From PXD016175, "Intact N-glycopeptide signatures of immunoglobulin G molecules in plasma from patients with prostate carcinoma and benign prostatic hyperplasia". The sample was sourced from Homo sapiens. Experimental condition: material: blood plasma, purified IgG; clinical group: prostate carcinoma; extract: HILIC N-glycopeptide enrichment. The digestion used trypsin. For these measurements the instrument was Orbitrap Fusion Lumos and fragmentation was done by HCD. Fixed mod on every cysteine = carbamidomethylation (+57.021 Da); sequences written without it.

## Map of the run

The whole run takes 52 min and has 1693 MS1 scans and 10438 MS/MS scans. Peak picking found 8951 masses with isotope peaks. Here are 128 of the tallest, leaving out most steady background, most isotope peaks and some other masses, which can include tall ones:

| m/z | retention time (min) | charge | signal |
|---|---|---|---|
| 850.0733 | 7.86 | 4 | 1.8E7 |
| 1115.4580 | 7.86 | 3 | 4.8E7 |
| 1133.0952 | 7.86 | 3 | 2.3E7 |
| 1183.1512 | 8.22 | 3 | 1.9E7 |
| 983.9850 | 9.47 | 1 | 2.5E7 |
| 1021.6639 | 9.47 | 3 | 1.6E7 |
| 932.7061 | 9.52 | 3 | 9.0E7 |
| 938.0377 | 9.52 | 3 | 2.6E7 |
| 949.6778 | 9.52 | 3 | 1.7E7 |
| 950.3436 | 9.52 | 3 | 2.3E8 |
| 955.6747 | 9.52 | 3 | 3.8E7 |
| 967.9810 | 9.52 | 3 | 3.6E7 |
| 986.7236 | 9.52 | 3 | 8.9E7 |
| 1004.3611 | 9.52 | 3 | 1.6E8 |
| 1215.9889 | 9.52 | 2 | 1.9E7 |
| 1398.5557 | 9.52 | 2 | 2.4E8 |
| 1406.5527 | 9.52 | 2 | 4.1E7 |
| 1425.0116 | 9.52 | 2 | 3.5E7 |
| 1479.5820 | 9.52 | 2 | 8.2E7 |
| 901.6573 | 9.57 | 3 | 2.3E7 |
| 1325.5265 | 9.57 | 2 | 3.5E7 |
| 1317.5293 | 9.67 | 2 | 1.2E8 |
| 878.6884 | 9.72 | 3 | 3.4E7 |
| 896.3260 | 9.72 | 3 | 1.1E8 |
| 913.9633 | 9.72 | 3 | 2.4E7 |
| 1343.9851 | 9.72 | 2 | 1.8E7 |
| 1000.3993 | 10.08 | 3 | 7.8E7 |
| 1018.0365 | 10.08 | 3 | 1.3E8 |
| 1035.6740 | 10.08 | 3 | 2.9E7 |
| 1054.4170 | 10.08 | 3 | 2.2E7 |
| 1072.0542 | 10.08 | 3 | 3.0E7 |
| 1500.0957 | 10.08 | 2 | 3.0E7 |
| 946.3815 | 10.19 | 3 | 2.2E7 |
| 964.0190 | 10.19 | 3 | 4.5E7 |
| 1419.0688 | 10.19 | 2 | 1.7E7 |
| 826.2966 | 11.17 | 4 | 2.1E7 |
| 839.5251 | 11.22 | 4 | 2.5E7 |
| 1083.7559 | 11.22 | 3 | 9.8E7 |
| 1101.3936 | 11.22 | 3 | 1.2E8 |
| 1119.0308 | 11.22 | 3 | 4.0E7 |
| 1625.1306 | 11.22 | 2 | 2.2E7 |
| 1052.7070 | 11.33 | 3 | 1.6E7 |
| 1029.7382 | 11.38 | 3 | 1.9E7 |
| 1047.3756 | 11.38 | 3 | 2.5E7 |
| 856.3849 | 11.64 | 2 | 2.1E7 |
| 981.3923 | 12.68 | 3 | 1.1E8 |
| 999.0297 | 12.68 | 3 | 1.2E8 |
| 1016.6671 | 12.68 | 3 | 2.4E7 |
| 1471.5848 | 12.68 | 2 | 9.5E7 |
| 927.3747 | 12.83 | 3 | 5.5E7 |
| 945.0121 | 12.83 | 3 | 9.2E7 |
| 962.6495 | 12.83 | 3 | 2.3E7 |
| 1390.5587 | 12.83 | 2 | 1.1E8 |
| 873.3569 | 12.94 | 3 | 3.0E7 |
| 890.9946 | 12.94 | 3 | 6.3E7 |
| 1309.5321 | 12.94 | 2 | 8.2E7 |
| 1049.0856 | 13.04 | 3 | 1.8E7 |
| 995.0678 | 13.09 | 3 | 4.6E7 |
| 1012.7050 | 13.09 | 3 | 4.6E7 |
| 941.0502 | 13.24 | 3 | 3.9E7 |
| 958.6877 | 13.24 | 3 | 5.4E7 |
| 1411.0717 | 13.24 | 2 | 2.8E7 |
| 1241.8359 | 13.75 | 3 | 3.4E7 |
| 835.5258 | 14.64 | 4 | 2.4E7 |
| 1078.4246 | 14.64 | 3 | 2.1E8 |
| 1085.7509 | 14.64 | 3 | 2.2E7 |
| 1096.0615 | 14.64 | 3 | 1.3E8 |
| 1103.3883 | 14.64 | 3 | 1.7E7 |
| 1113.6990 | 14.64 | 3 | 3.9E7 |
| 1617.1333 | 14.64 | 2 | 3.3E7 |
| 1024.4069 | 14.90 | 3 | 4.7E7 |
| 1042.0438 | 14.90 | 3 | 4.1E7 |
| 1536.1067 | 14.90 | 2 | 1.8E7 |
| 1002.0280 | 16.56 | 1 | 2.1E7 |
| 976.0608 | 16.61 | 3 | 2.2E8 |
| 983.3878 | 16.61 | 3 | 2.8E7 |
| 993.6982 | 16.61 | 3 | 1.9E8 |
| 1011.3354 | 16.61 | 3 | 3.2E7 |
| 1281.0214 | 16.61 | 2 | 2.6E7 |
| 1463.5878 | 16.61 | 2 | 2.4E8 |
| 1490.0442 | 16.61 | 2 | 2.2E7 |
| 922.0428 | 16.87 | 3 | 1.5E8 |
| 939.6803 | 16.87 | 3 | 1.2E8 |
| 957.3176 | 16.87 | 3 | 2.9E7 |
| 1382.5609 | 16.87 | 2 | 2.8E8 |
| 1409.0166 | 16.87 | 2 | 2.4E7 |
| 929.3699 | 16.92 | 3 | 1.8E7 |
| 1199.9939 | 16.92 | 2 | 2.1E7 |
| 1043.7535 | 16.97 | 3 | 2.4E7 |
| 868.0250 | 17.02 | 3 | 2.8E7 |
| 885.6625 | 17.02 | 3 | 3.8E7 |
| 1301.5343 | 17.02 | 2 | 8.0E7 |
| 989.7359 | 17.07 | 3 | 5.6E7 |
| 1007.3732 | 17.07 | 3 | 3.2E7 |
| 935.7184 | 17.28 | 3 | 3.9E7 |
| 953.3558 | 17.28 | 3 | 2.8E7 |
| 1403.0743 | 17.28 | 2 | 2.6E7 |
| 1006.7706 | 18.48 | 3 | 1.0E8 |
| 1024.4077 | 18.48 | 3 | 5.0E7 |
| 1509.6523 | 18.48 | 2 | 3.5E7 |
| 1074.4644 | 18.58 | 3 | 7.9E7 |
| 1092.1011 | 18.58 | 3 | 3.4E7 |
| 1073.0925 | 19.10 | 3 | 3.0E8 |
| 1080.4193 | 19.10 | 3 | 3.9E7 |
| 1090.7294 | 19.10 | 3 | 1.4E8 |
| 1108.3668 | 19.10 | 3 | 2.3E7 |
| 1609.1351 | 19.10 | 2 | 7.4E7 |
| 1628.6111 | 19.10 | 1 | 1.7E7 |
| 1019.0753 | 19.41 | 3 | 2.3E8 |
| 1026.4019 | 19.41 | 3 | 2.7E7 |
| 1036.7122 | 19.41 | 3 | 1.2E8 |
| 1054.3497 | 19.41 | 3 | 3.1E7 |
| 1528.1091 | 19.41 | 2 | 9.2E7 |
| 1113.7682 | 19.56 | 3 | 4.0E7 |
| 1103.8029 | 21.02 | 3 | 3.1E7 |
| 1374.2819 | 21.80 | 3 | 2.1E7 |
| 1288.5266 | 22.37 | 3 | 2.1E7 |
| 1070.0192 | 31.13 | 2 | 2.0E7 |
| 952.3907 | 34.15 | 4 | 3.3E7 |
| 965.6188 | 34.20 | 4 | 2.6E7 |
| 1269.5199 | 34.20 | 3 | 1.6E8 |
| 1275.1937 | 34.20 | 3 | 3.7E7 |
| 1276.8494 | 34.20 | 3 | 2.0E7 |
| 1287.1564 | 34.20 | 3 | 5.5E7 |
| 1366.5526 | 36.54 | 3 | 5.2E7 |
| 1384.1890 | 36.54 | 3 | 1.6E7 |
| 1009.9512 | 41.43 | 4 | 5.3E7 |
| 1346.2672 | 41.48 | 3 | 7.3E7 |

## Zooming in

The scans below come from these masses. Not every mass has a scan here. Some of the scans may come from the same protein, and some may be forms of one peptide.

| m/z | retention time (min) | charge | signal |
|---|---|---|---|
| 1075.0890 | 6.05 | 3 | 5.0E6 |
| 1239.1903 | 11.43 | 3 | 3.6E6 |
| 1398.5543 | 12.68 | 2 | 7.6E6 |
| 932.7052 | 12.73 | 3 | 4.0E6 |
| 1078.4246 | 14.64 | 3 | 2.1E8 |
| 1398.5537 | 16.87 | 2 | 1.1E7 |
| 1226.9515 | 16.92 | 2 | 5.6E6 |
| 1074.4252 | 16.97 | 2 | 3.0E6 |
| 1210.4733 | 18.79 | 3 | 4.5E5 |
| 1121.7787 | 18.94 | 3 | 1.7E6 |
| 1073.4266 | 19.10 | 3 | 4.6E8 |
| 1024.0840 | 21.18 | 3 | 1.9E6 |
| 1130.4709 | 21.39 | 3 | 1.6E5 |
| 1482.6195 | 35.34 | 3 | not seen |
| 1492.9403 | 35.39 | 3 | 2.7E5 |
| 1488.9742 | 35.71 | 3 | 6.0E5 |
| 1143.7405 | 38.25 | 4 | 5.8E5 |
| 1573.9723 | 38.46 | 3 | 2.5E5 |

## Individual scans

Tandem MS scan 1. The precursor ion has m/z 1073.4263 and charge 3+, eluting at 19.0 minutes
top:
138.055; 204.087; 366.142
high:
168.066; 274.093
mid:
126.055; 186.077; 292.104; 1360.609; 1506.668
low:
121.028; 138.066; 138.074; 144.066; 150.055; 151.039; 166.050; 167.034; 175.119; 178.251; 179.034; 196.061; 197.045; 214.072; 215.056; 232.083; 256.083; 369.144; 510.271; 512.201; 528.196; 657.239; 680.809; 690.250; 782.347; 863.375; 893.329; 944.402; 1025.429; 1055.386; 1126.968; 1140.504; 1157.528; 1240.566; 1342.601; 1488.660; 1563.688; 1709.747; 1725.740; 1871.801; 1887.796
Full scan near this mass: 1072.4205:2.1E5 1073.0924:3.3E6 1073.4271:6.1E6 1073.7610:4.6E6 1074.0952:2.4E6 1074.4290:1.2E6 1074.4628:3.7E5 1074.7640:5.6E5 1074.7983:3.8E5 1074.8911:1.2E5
Peak annotations: HexNAc fragment (138.055), HexNAc fragment (144.066), HexNAc-2H2O (168.066), y1 (175.119), HexNAc-H2O (186.077), HexNAc (204.087), NeuAc-H2O (274.093), NeuAc (292.104), HexHexNAc (366.142), b3-H2O (369.144), y4 (510.271), HexHexNAcFuc (512.201), Hex2HexNAc (528.196), HexHexNAcNeuAc (657.239), Y1(2+) (680.809), Y2(2+) (782.347), Y3(2+) (863.375), Y4(2+) (944.402), Y5(2+) (1025.429), Y0 (1157.528), Y1 (1360.609), Y1+Fuc (1506.668), Y2 (1563.688), Y2+Fuc (1709.747), Y3 (1725.740), Y4 (1887.796)
Potential peptides:
1. EEQFN[+2059.7349]STFR picked at isotope +1 (90%)
Protein: Immunoglobulin heavy constant gamma 2 (IGHG2, P01859)

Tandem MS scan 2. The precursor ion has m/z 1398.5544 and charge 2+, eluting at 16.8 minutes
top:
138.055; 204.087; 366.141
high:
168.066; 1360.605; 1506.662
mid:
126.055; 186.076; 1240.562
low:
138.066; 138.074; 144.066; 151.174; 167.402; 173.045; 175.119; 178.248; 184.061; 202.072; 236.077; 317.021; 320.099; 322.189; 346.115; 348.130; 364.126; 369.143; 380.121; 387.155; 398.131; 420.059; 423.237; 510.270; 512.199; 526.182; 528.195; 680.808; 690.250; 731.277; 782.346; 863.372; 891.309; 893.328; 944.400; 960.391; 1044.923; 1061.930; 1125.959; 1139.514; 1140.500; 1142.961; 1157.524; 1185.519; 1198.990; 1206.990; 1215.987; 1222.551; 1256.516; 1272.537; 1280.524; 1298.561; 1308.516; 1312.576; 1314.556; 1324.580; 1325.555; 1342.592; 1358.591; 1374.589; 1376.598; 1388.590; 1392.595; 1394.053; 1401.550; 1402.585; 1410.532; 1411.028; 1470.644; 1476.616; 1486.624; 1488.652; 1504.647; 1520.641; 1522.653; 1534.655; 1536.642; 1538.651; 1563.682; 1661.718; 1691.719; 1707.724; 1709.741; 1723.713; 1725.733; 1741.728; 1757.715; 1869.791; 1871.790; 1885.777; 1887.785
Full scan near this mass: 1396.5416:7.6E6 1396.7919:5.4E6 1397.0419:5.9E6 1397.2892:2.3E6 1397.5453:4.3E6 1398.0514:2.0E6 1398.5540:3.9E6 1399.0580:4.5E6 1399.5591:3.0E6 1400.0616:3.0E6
Peak annotations: HexNAc fragment (138.055), HexNAc fragment (144.066), HexNAc-2H2O (168.066), y1 (175.119), HexNAc-H2O (186.076), HexNAc (204.087), y2 (322.189), HexHexNAc (366.141), b3-H2O (369.143), b3 (387.155), y3 (423.237), y4 (510.270), Hex2HexNAc (528.195), Y1 (1376.598), Y3 (1741.728)
Potential peptides:
1. EEQYNSTFR, glycosylated (about 1623 Da of glycan, composition uncertain) (90%)
Protein: Immunoglobulin heavy constant gamma 3 (IGHG3, P01860)

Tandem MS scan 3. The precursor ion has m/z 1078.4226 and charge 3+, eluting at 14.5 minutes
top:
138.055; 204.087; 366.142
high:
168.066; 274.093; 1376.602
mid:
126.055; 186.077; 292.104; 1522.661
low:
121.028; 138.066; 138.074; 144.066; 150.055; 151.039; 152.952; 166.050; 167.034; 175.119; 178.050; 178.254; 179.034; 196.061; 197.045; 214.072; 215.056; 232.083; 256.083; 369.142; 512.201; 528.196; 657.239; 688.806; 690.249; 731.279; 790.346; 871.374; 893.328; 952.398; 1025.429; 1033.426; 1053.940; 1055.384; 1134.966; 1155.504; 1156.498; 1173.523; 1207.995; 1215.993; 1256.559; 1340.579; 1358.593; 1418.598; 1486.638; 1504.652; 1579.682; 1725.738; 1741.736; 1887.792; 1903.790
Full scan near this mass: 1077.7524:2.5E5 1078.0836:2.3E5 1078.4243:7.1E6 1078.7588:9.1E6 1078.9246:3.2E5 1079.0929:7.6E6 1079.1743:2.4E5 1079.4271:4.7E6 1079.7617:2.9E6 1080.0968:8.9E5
Peak annotations: nothing assigned
Potential peptides: unidentified

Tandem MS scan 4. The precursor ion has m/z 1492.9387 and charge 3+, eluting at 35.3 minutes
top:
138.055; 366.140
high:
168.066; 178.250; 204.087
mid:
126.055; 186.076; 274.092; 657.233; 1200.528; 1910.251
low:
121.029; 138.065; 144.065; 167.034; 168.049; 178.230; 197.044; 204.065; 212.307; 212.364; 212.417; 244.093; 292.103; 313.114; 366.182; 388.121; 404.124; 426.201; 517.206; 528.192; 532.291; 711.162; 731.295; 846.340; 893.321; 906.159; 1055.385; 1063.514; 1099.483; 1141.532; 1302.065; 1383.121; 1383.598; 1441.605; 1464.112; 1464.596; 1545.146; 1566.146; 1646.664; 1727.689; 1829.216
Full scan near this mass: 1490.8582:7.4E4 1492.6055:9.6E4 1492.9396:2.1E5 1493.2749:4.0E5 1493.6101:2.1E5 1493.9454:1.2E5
Peak annotations: HexNAc fragment (138.055), HexNAc fragment (144.065), HexNAc-2H2O (168.066), HexNAc-H2O (186.076), HexNAc (204.087), b2 (244.093), NeuAc-H2O (274.092), NeuAc (292.103), HexHexNAc (366.140), b3 (404.124), b4 (517.206), Hex2HexNAc (528.192), y4 (532.291), HexHexNAcNeuAc (657.233), b6 (731.295), b7 (846.340), Y1(2+) (1200.528), Y2(2+) (1302.065), Y3(2+) (1383.121), Y4(2+) (1464.112), Y5(2+) (1545.146)
Potential peptides:
1. DQCIVDDITYNVN[+2278.8092]DTFHK picked at isotope +1 (90%)
Protein: Fibronectin (FN1, P02751)

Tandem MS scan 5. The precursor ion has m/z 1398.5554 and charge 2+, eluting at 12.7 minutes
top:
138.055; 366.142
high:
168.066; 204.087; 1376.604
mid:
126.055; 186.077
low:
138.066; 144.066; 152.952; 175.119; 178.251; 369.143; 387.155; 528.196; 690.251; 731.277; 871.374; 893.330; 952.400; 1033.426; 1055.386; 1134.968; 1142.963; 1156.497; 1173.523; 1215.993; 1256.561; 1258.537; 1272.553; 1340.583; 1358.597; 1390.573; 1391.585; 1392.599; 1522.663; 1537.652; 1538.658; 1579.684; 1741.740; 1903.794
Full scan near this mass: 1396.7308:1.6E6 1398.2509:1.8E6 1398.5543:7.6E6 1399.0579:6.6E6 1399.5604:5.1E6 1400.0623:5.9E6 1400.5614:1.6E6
Peak annotations: HexNAc fragment (138.055), HexNAc fragment (144.066), HexNAc-2H2O (168.066), y1 (175.119), HexNAc-H2O (186.077), HexNAc (204.087), HexHexNAc (366.142), b3-H2O (369.143), b3 (387.155), Hex2HexNAc (528.196), Y3(2+) (871.374), Y4(2+) (952.400), Y5(2+) (1033.426), Y0 (1173.523), Y1 (1376.604), Y2 (1579.684), Y3 (1741.740), Y4 (1903.794)
Potential peptides:
1. EEQFNSTYR carrying about 1623 Da of N-glycan of unsettled composition (90%)
Protein: Immunoglobulin heavy constant gamma 4 (IGHG4, P01861)

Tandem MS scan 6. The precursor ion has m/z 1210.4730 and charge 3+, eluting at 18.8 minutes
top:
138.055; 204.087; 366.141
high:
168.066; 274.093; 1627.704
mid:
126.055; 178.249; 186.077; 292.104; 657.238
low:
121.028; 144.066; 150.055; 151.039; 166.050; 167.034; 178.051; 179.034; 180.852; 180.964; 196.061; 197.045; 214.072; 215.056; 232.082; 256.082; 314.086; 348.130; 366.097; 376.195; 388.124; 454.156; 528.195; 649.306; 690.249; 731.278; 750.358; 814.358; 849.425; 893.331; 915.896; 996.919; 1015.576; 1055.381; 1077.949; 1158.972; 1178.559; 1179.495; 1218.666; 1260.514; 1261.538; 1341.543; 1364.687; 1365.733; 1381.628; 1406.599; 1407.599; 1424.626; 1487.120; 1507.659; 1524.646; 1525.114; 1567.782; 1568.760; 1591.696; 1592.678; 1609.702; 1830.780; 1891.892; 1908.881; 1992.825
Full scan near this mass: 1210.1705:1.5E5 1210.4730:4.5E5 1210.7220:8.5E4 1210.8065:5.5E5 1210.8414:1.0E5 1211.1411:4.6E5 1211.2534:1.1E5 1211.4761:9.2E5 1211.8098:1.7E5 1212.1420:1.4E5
Peak annotations: nothing assigned
Potential peptides: unassigned

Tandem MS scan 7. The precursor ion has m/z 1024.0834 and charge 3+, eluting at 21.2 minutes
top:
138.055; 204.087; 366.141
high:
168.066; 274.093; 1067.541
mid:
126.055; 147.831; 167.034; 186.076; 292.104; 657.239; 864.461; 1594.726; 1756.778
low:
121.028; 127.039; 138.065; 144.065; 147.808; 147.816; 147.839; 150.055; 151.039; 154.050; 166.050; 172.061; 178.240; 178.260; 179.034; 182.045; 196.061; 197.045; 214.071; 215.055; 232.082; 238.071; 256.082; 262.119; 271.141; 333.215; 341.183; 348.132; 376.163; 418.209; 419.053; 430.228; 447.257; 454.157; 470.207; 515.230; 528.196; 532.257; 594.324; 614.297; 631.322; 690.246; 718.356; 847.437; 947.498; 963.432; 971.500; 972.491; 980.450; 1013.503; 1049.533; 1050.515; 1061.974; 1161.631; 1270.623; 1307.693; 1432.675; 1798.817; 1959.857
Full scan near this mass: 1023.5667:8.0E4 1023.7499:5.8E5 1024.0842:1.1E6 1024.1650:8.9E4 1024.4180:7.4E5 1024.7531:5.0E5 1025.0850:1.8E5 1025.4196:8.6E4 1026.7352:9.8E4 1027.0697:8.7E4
Peak annotations: HexNAc fragment (138.055), HexNAc fragment (144.065), HexNAc-2H2O (168.066), HexNAc-H2O (186.076), HexNAc (204.087), int. NF (262.119), b3 (271.141), NeuAc-H2O (274.093), NeuAc (292.104), y3 (333.215), HexHexNAc (366.141), int. NFN (376.163), b4 (418.209), y4-NH3 (430.228), y4 (447.257), b5-NH3 (515.230), Hex2HexNAc (528.196), b5 (532.257), y5 (594.324), b6-NH3 (614.297), b6 (631.322), HexHexNAcNeuAc (657.239), b7 (718.356), Y0 (864.461), Y1 (1067.541), Y2 (1270.623), Y3 (1432.675), Y4 (1594.726), Y5 (1756.778)
Potential peptides:
1. GVNFN[+2204.7724]VSK picked at isotope +1 (90%)
Protein: Plasma kallikrein (KLKB1, P03952)

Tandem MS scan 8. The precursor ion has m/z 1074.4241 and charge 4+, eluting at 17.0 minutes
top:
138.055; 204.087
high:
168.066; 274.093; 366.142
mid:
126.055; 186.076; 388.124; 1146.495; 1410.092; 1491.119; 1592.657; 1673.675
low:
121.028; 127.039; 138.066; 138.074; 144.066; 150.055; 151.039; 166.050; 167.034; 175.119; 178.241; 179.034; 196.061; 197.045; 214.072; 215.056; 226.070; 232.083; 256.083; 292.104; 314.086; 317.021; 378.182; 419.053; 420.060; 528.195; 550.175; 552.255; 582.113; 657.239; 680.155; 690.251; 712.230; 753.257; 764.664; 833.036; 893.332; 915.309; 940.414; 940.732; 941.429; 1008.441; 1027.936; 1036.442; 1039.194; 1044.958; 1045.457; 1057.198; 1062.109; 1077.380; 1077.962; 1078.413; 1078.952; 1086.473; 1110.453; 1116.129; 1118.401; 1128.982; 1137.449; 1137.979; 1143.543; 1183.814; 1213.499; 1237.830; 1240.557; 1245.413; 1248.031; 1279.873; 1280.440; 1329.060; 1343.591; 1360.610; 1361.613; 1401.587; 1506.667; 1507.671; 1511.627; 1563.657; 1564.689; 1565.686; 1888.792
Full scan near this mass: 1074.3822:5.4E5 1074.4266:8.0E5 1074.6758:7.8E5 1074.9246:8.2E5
Peak annotations: nothing assigned
Potential peptides: none found

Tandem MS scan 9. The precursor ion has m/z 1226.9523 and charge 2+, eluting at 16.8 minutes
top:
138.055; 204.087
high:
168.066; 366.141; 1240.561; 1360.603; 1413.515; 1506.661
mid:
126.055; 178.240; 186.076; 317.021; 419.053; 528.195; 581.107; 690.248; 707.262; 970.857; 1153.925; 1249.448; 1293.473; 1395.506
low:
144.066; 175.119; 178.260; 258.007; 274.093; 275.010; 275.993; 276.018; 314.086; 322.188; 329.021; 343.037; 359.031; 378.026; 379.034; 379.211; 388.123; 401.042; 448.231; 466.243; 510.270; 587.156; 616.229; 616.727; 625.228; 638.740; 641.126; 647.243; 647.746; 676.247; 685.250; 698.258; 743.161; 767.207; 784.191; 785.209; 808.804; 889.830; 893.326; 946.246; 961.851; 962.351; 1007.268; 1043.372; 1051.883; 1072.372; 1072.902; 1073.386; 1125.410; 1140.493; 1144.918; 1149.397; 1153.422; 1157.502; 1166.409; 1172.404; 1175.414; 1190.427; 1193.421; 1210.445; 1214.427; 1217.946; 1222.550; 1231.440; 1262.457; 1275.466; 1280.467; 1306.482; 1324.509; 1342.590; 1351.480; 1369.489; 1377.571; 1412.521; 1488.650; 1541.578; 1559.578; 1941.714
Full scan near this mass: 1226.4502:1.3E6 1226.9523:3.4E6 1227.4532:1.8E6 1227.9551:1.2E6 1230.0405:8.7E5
Peak annotations: nothing assigned
Potential peptides: none found

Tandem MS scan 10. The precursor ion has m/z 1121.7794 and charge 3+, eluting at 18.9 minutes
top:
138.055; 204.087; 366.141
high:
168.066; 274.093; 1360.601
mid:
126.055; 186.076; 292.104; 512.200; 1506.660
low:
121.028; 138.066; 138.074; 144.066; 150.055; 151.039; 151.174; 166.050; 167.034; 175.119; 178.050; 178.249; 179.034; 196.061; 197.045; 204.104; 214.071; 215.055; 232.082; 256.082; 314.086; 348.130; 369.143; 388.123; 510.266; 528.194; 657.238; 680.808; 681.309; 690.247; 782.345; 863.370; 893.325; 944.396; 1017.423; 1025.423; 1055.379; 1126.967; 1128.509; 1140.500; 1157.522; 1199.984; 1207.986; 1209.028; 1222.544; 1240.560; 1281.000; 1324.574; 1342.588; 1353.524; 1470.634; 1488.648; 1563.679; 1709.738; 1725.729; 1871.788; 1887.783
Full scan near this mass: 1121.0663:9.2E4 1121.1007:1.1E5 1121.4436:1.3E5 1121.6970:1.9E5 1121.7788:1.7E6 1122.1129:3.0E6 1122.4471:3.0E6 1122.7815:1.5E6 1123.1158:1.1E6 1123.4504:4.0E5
Peak annotations: HexNAc fragment (138.055), HexNAc fragment (144.066), HexNAc-2H2O (168.066), y1 (175.119), HexNAc-H2O (186.076), HexNAc (204.087), NeuAc-H2O (274.093), NeuAc (292.104), HexHexNAc (366.141), b3-H2O (369.143), y4 (510.266), HexHexNAcFuc (512.200), Hex2HexNAc (528.194), HexHexNAcNeuAc (657.238), Y1(2+) (680.808), Y1(2+) isotope (681.309), Y2(2+) (782.345), Y3(2+) (863.370), Y4(2+) (944.396), Y5(2+) (1025.423), Y0 (1157.522), Y1 (1360.601), Y1+Fuc (1506.660), Y2 (1563.679), Y2+Fuc (1709.738), Y3 (1725.729), Y4 (1887.783)
Potential peptides:
1. EEQFNSTFR, glycosylated (about 2206 Da of glycan, composition uncertain) (90%)
Protein: Immunoglobulin heavy constant gamma 2 (IGHG2, P01859)

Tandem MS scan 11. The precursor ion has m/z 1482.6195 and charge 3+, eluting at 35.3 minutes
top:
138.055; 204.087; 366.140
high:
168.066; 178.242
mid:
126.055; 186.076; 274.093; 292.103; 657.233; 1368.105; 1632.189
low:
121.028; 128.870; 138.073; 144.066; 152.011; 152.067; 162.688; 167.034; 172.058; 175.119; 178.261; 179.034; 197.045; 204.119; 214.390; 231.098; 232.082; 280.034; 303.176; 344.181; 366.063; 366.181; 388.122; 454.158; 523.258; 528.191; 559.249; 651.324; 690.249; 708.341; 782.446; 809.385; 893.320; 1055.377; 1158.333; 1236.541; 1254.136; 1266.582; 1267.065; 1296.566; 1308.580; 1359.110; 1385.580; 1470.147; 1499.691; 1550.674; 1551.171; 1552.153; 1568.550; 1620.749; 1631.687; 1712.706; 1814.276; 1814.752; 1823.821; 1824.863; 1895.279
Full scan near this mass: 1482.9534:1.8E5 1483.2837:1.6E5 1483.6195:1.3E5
Peak annotations: HexNAc fragment (138.055), HexNAc fragment (144.066), HexNAc-2H2O (168.066), y1 (175.119), HexNAc-H2O (186.076), HexNAc (204.087), b2 (231.098), NeuAc-H2O (274.093), NeuAc (292.103), y2 (303.176), b3 (344.181), HexHexNAc (366.140), y4 (523.258), Hex2HexNAc (528.191), y5 (651.324), HexHexNAcNeuAc (657.233), y6 (708.341), y7 (809.385), b12 (1236.541), Y0(2+) (1266.582), Y1(2+) (1368.105), Y3(2+) (1550.674), Y3(2+) isotope (1551.171), y15 (1620.749), Y4(2+) (1631.687), Y4(2+) isotope (1632.189), Y5(2+) (1712.706)
Potential peptides:
1. TELFSSSCPGGIMLN[+1913.6770]ETGQGYQR (90%)
Protein: Apolipoprotein M (APOM, O95445)

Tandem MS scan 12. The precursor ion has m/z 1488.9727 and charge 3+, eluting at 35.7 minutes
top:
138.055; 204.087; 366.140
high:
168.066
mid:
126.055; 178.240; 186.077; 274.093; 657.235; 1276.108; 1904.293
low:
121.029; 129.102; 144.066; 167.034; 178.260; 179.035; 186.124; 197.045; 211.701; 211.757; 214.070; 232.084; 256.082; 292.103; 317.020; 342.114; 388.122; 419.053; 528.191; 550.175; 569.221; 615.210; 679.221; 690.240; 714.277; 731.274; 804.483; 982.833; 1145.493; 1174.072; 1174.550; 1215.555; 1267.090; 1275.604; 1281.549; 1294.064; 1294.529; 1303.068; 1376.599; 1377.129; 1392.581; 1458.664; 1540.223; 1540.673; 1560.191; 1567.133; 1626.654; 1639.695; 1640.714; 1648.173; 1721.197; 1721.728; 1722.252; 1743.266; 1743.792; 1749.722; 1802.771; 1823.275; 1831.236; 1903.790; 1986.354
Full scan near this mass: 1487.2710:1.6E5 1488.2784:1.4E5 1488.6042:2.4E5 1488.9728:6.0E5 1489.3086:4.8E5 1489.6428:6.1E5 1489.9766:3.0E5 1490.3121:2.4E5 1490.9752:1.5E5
Peak annotations: nothing assigned
Potential peptides: not identified

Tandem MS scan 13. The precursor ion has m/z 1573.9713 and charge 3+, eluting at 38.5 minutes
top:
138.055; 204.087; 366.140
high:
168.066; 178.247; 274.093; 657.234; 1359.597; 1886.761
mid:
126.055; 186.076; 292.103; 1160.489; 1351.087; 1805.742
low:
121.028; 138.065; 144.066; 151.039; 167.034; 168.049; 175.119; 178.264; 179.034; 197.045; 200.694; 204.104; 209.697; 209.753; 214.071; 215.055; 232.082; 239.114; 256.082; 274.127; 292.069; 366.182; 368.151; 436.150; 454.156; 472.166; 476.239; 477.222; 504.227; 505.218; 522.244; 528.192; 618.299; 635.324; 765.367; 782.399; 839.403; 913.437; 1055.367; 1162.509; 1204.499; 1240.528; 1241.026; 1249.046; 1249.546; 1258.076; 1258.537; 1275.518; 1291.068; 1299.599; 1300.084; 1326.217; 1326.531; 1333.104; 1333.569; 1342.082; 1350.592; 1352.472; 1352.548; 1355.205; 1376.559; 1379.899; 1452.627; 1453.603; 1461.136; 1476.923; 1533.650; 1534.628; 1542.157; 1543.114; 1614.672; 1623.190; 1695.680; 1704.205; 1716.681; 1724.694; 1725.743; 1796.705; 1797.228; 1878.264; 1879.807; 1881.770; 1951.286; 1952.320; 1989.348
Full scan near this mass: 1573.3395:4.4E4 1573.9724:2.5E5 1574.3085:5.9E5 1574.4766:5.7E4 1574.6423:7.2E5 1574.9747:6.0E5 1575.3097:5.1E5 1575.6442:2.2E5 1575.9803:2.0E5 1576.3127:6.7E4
Peak annotations: HexNAc fragment (138.055), HexNAc fragment (144.066), HexNAc-2H2O (168.066), y1 (175.119), HexNAc-H2O (186.076), HexNAc (204.087), b2-H2O (239.114), NeuAc-H2O (274.093), NeuAc (292.103), HexHexNAc (366.140), b3-NH3 (368.151), b4-H2O (504.227), b4-NH3 (505.218), b4 (522.244), Hex2HexNAc (528.192), b5-NH3 (618.299), b5 (635.324), HexHexNAcNeuAc (657.234), b6-NH3 (765.367), b6 (782.399), b7 (839.403), y7 (913.437), y9 (1160.489), b20-NH3(2+) (1162.509), Y0(2+) (1258.076), y10 (1275.518), Y1(2+) (1359.597), y11 (1376.559), Y2(2+) (1461.136), Y3(2+) (1542.157), Y4(2+) (1623.190), Y5(2+) (1704.205), y15-NH3 (1716.681)
Potential peptides:
1. QQQHLFGSNVTDCSGNFCLFR plus an N-glycan of composition HexNAc4Hex5NeuAc2 (+2204.772 Da), site not determined (90%)
Protein: Serotransferrin (TF, P02787)

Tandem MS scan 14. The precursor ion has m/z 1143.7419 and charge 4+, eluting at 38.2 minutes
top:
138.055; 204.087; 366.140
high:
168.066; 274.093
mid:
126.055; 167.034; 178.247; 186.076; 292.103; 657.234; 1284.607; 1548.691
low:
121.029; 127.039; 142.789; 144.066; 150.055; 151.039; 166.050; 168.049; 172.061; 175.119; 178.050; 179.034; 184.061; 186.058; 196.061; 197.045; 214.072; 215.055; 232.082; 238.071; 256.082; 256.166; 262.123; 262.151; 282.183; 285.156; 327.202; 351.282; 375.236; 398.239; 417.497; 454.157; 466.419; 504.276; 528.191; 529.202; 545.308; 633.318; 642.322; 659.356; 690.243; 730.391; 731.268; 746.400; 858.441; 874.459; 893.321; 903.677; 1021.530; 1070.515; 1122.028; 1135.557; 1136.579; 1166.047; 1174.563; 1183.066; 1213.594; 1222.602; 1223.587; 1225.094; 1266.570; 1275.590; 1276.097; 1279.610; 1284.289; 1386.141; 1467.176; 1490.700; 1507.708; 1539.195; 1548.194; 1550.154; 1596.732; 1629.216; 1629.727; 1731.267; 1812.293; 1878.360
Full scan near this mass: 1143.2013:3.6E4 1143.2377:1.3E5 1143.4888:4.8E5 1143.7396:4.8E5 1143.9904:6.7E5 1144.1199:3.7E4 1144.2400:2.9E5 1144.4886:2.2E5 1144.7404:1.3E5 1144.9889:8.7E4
Peak annotations: HexNAc fragment (138.055), HexNAc fragment (144.066), HexNAc-2H2O (168.066), y1 (175.119), HexNAc-H2O (186.076), HexNAc (204.087), b3 (256.166), y2 (262.151), NeuAc-H2O (274.093), NeuAc (292.103), b4 (327.202), HexHexNAc (366.140), y3 (375.236), b5 (398.239), y4 (504.276), Hex2HexNAc (528.191), b6 (545.308), y5 (633.318), b7-NH3 (642.322), HexHexNAcNeuAc (657.234), b7 (659.356), b8 (730.391), y6 (746.400), b9 (858.441), y7 (874.459), y8 (1021.530), y9 (1135.557), Y0(2+) (1183.066), y10 (1222.602), y11 (1279.610), Y1(2+) (1284.607), Y2(2+) (1386.141), Y3(2+) (1467.176), y13-NH3 (1490.700), y13 (1507.708), Y4(2+) (1548.194), Y4(2+) isotope (1548.691), Y5(2+) (1629.216), Y5(2+) isotope (1629.727)
Potential peptides:
1. AALAAFNAQNN[+2204.7724]GSNFQLEEISR picked at isotope +2 (90%)
Protein: Alpha-2-HS-glycoprotein (AHSG, P02765)

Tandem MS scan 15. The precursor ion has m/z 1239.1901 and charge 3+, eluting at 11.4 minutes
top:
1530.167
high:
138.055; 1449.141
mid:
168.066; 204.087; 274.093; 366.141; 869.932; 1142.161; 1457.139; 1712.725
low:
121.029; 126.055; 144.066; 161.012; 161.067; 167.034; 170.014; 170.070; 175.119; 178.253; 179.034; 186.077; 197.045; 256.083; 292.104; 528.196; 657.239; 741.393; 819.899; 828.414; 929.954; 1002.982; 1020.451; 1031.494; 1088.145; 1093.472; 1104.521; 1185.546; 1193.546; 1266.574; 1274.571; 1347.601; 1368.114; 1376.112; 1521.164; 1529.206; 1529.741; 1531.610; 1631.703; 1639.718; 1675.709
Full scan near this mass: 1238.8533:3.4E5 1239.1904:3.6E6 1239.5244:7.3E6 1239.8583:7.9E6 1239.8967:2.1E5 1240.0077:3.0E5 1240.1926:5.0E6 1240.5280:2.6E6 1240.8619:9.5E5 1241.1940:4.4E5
Peak annotations: nothing assigned
Potential peptides: unassigned

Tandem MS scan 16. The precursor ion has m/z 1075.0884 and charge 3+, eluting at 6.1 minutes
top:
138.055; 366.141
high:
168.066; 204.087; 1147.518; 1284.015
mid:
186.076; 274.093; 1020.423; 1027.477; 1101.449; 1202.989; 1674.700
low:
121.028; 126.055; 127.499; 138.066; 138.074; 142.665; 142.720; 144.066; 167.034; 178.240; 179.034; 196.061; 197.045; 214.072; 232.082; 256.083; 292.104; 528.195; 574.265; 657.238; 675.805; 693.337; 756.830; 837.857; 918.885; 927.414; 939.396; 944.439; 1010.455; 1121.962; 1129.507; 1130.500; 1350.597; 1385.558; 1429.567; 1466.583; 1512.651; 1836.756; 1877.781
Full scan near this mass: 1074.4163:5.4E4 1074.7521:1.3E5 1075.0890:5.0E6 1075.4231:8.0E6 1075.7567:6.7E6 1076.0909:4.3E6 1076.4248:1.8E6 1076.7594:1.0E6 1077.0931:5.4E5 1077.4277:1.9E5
Peak annotations: nothing assigned
Potential peptides: no peptide assigned

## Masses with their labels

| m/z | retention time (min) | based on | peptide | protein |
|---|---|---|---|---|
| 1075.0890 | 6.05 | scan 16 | unknown | - |
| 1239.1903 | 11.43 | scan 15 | unknown | - |
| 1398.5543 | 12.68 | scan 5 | EEQFNSTYR with an N-glycan of about 1623 Da, composition not settled | IGHG4 |
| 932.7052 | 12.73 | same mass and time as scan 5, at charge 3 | EEQFNSTYR carrying about 1623 Da of N-glycan of unsettled composition | IGHG4 |
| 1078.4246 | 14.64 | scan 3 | unknown | - |
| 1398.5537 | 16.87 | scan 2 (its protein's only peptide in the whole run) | EEQYNSTFR plus an N-glycan near 1623 Da; its composition is open | IGHG3 (rests on one peptide) |
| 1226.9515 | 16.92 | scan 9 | unknown | - |
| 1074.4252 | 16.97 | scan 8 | unknown | - |
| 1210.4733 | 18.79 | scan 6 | unknown | - |
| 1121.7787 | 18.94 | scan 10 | EEQFNSTFR plus an N-glycan near 2206 Da; its composition is open | IGHG2 |
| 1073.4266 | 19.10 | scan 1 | EEQFN[+2059.7349]STFR picked at isotope +1 | IGHG2 |
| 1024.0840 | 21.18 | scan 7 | GVNFN[+2204.7724]VSK picked at isotope +1 | KLKB1 |
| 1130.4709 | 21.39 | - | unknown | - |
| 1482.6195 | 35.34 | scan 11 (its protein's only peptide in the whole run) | TELFSSSCPGGIMLN[+1913.6770]ETGQGYQR | APOM (rests on one peptide) |
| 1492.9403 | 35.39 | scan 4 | DQCIVDDITYNVN[+2278.8092]DTFHK picked at isotope +1 | FN1 |
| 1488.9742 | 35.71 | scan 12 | unknown | - |
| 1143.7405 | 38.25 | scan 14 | AALAAFNAQNN[+2204.7724]GSNFQLEEISR picked at isotope +2 | AHSG |
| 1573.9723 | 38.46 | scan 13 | QQQHLFGSNVTDCSGNFCLFR, carrying an N-glycan of composition HexNAc4Hex5NeuAc2 (+2204.772 Da) at an undetermined site | TF |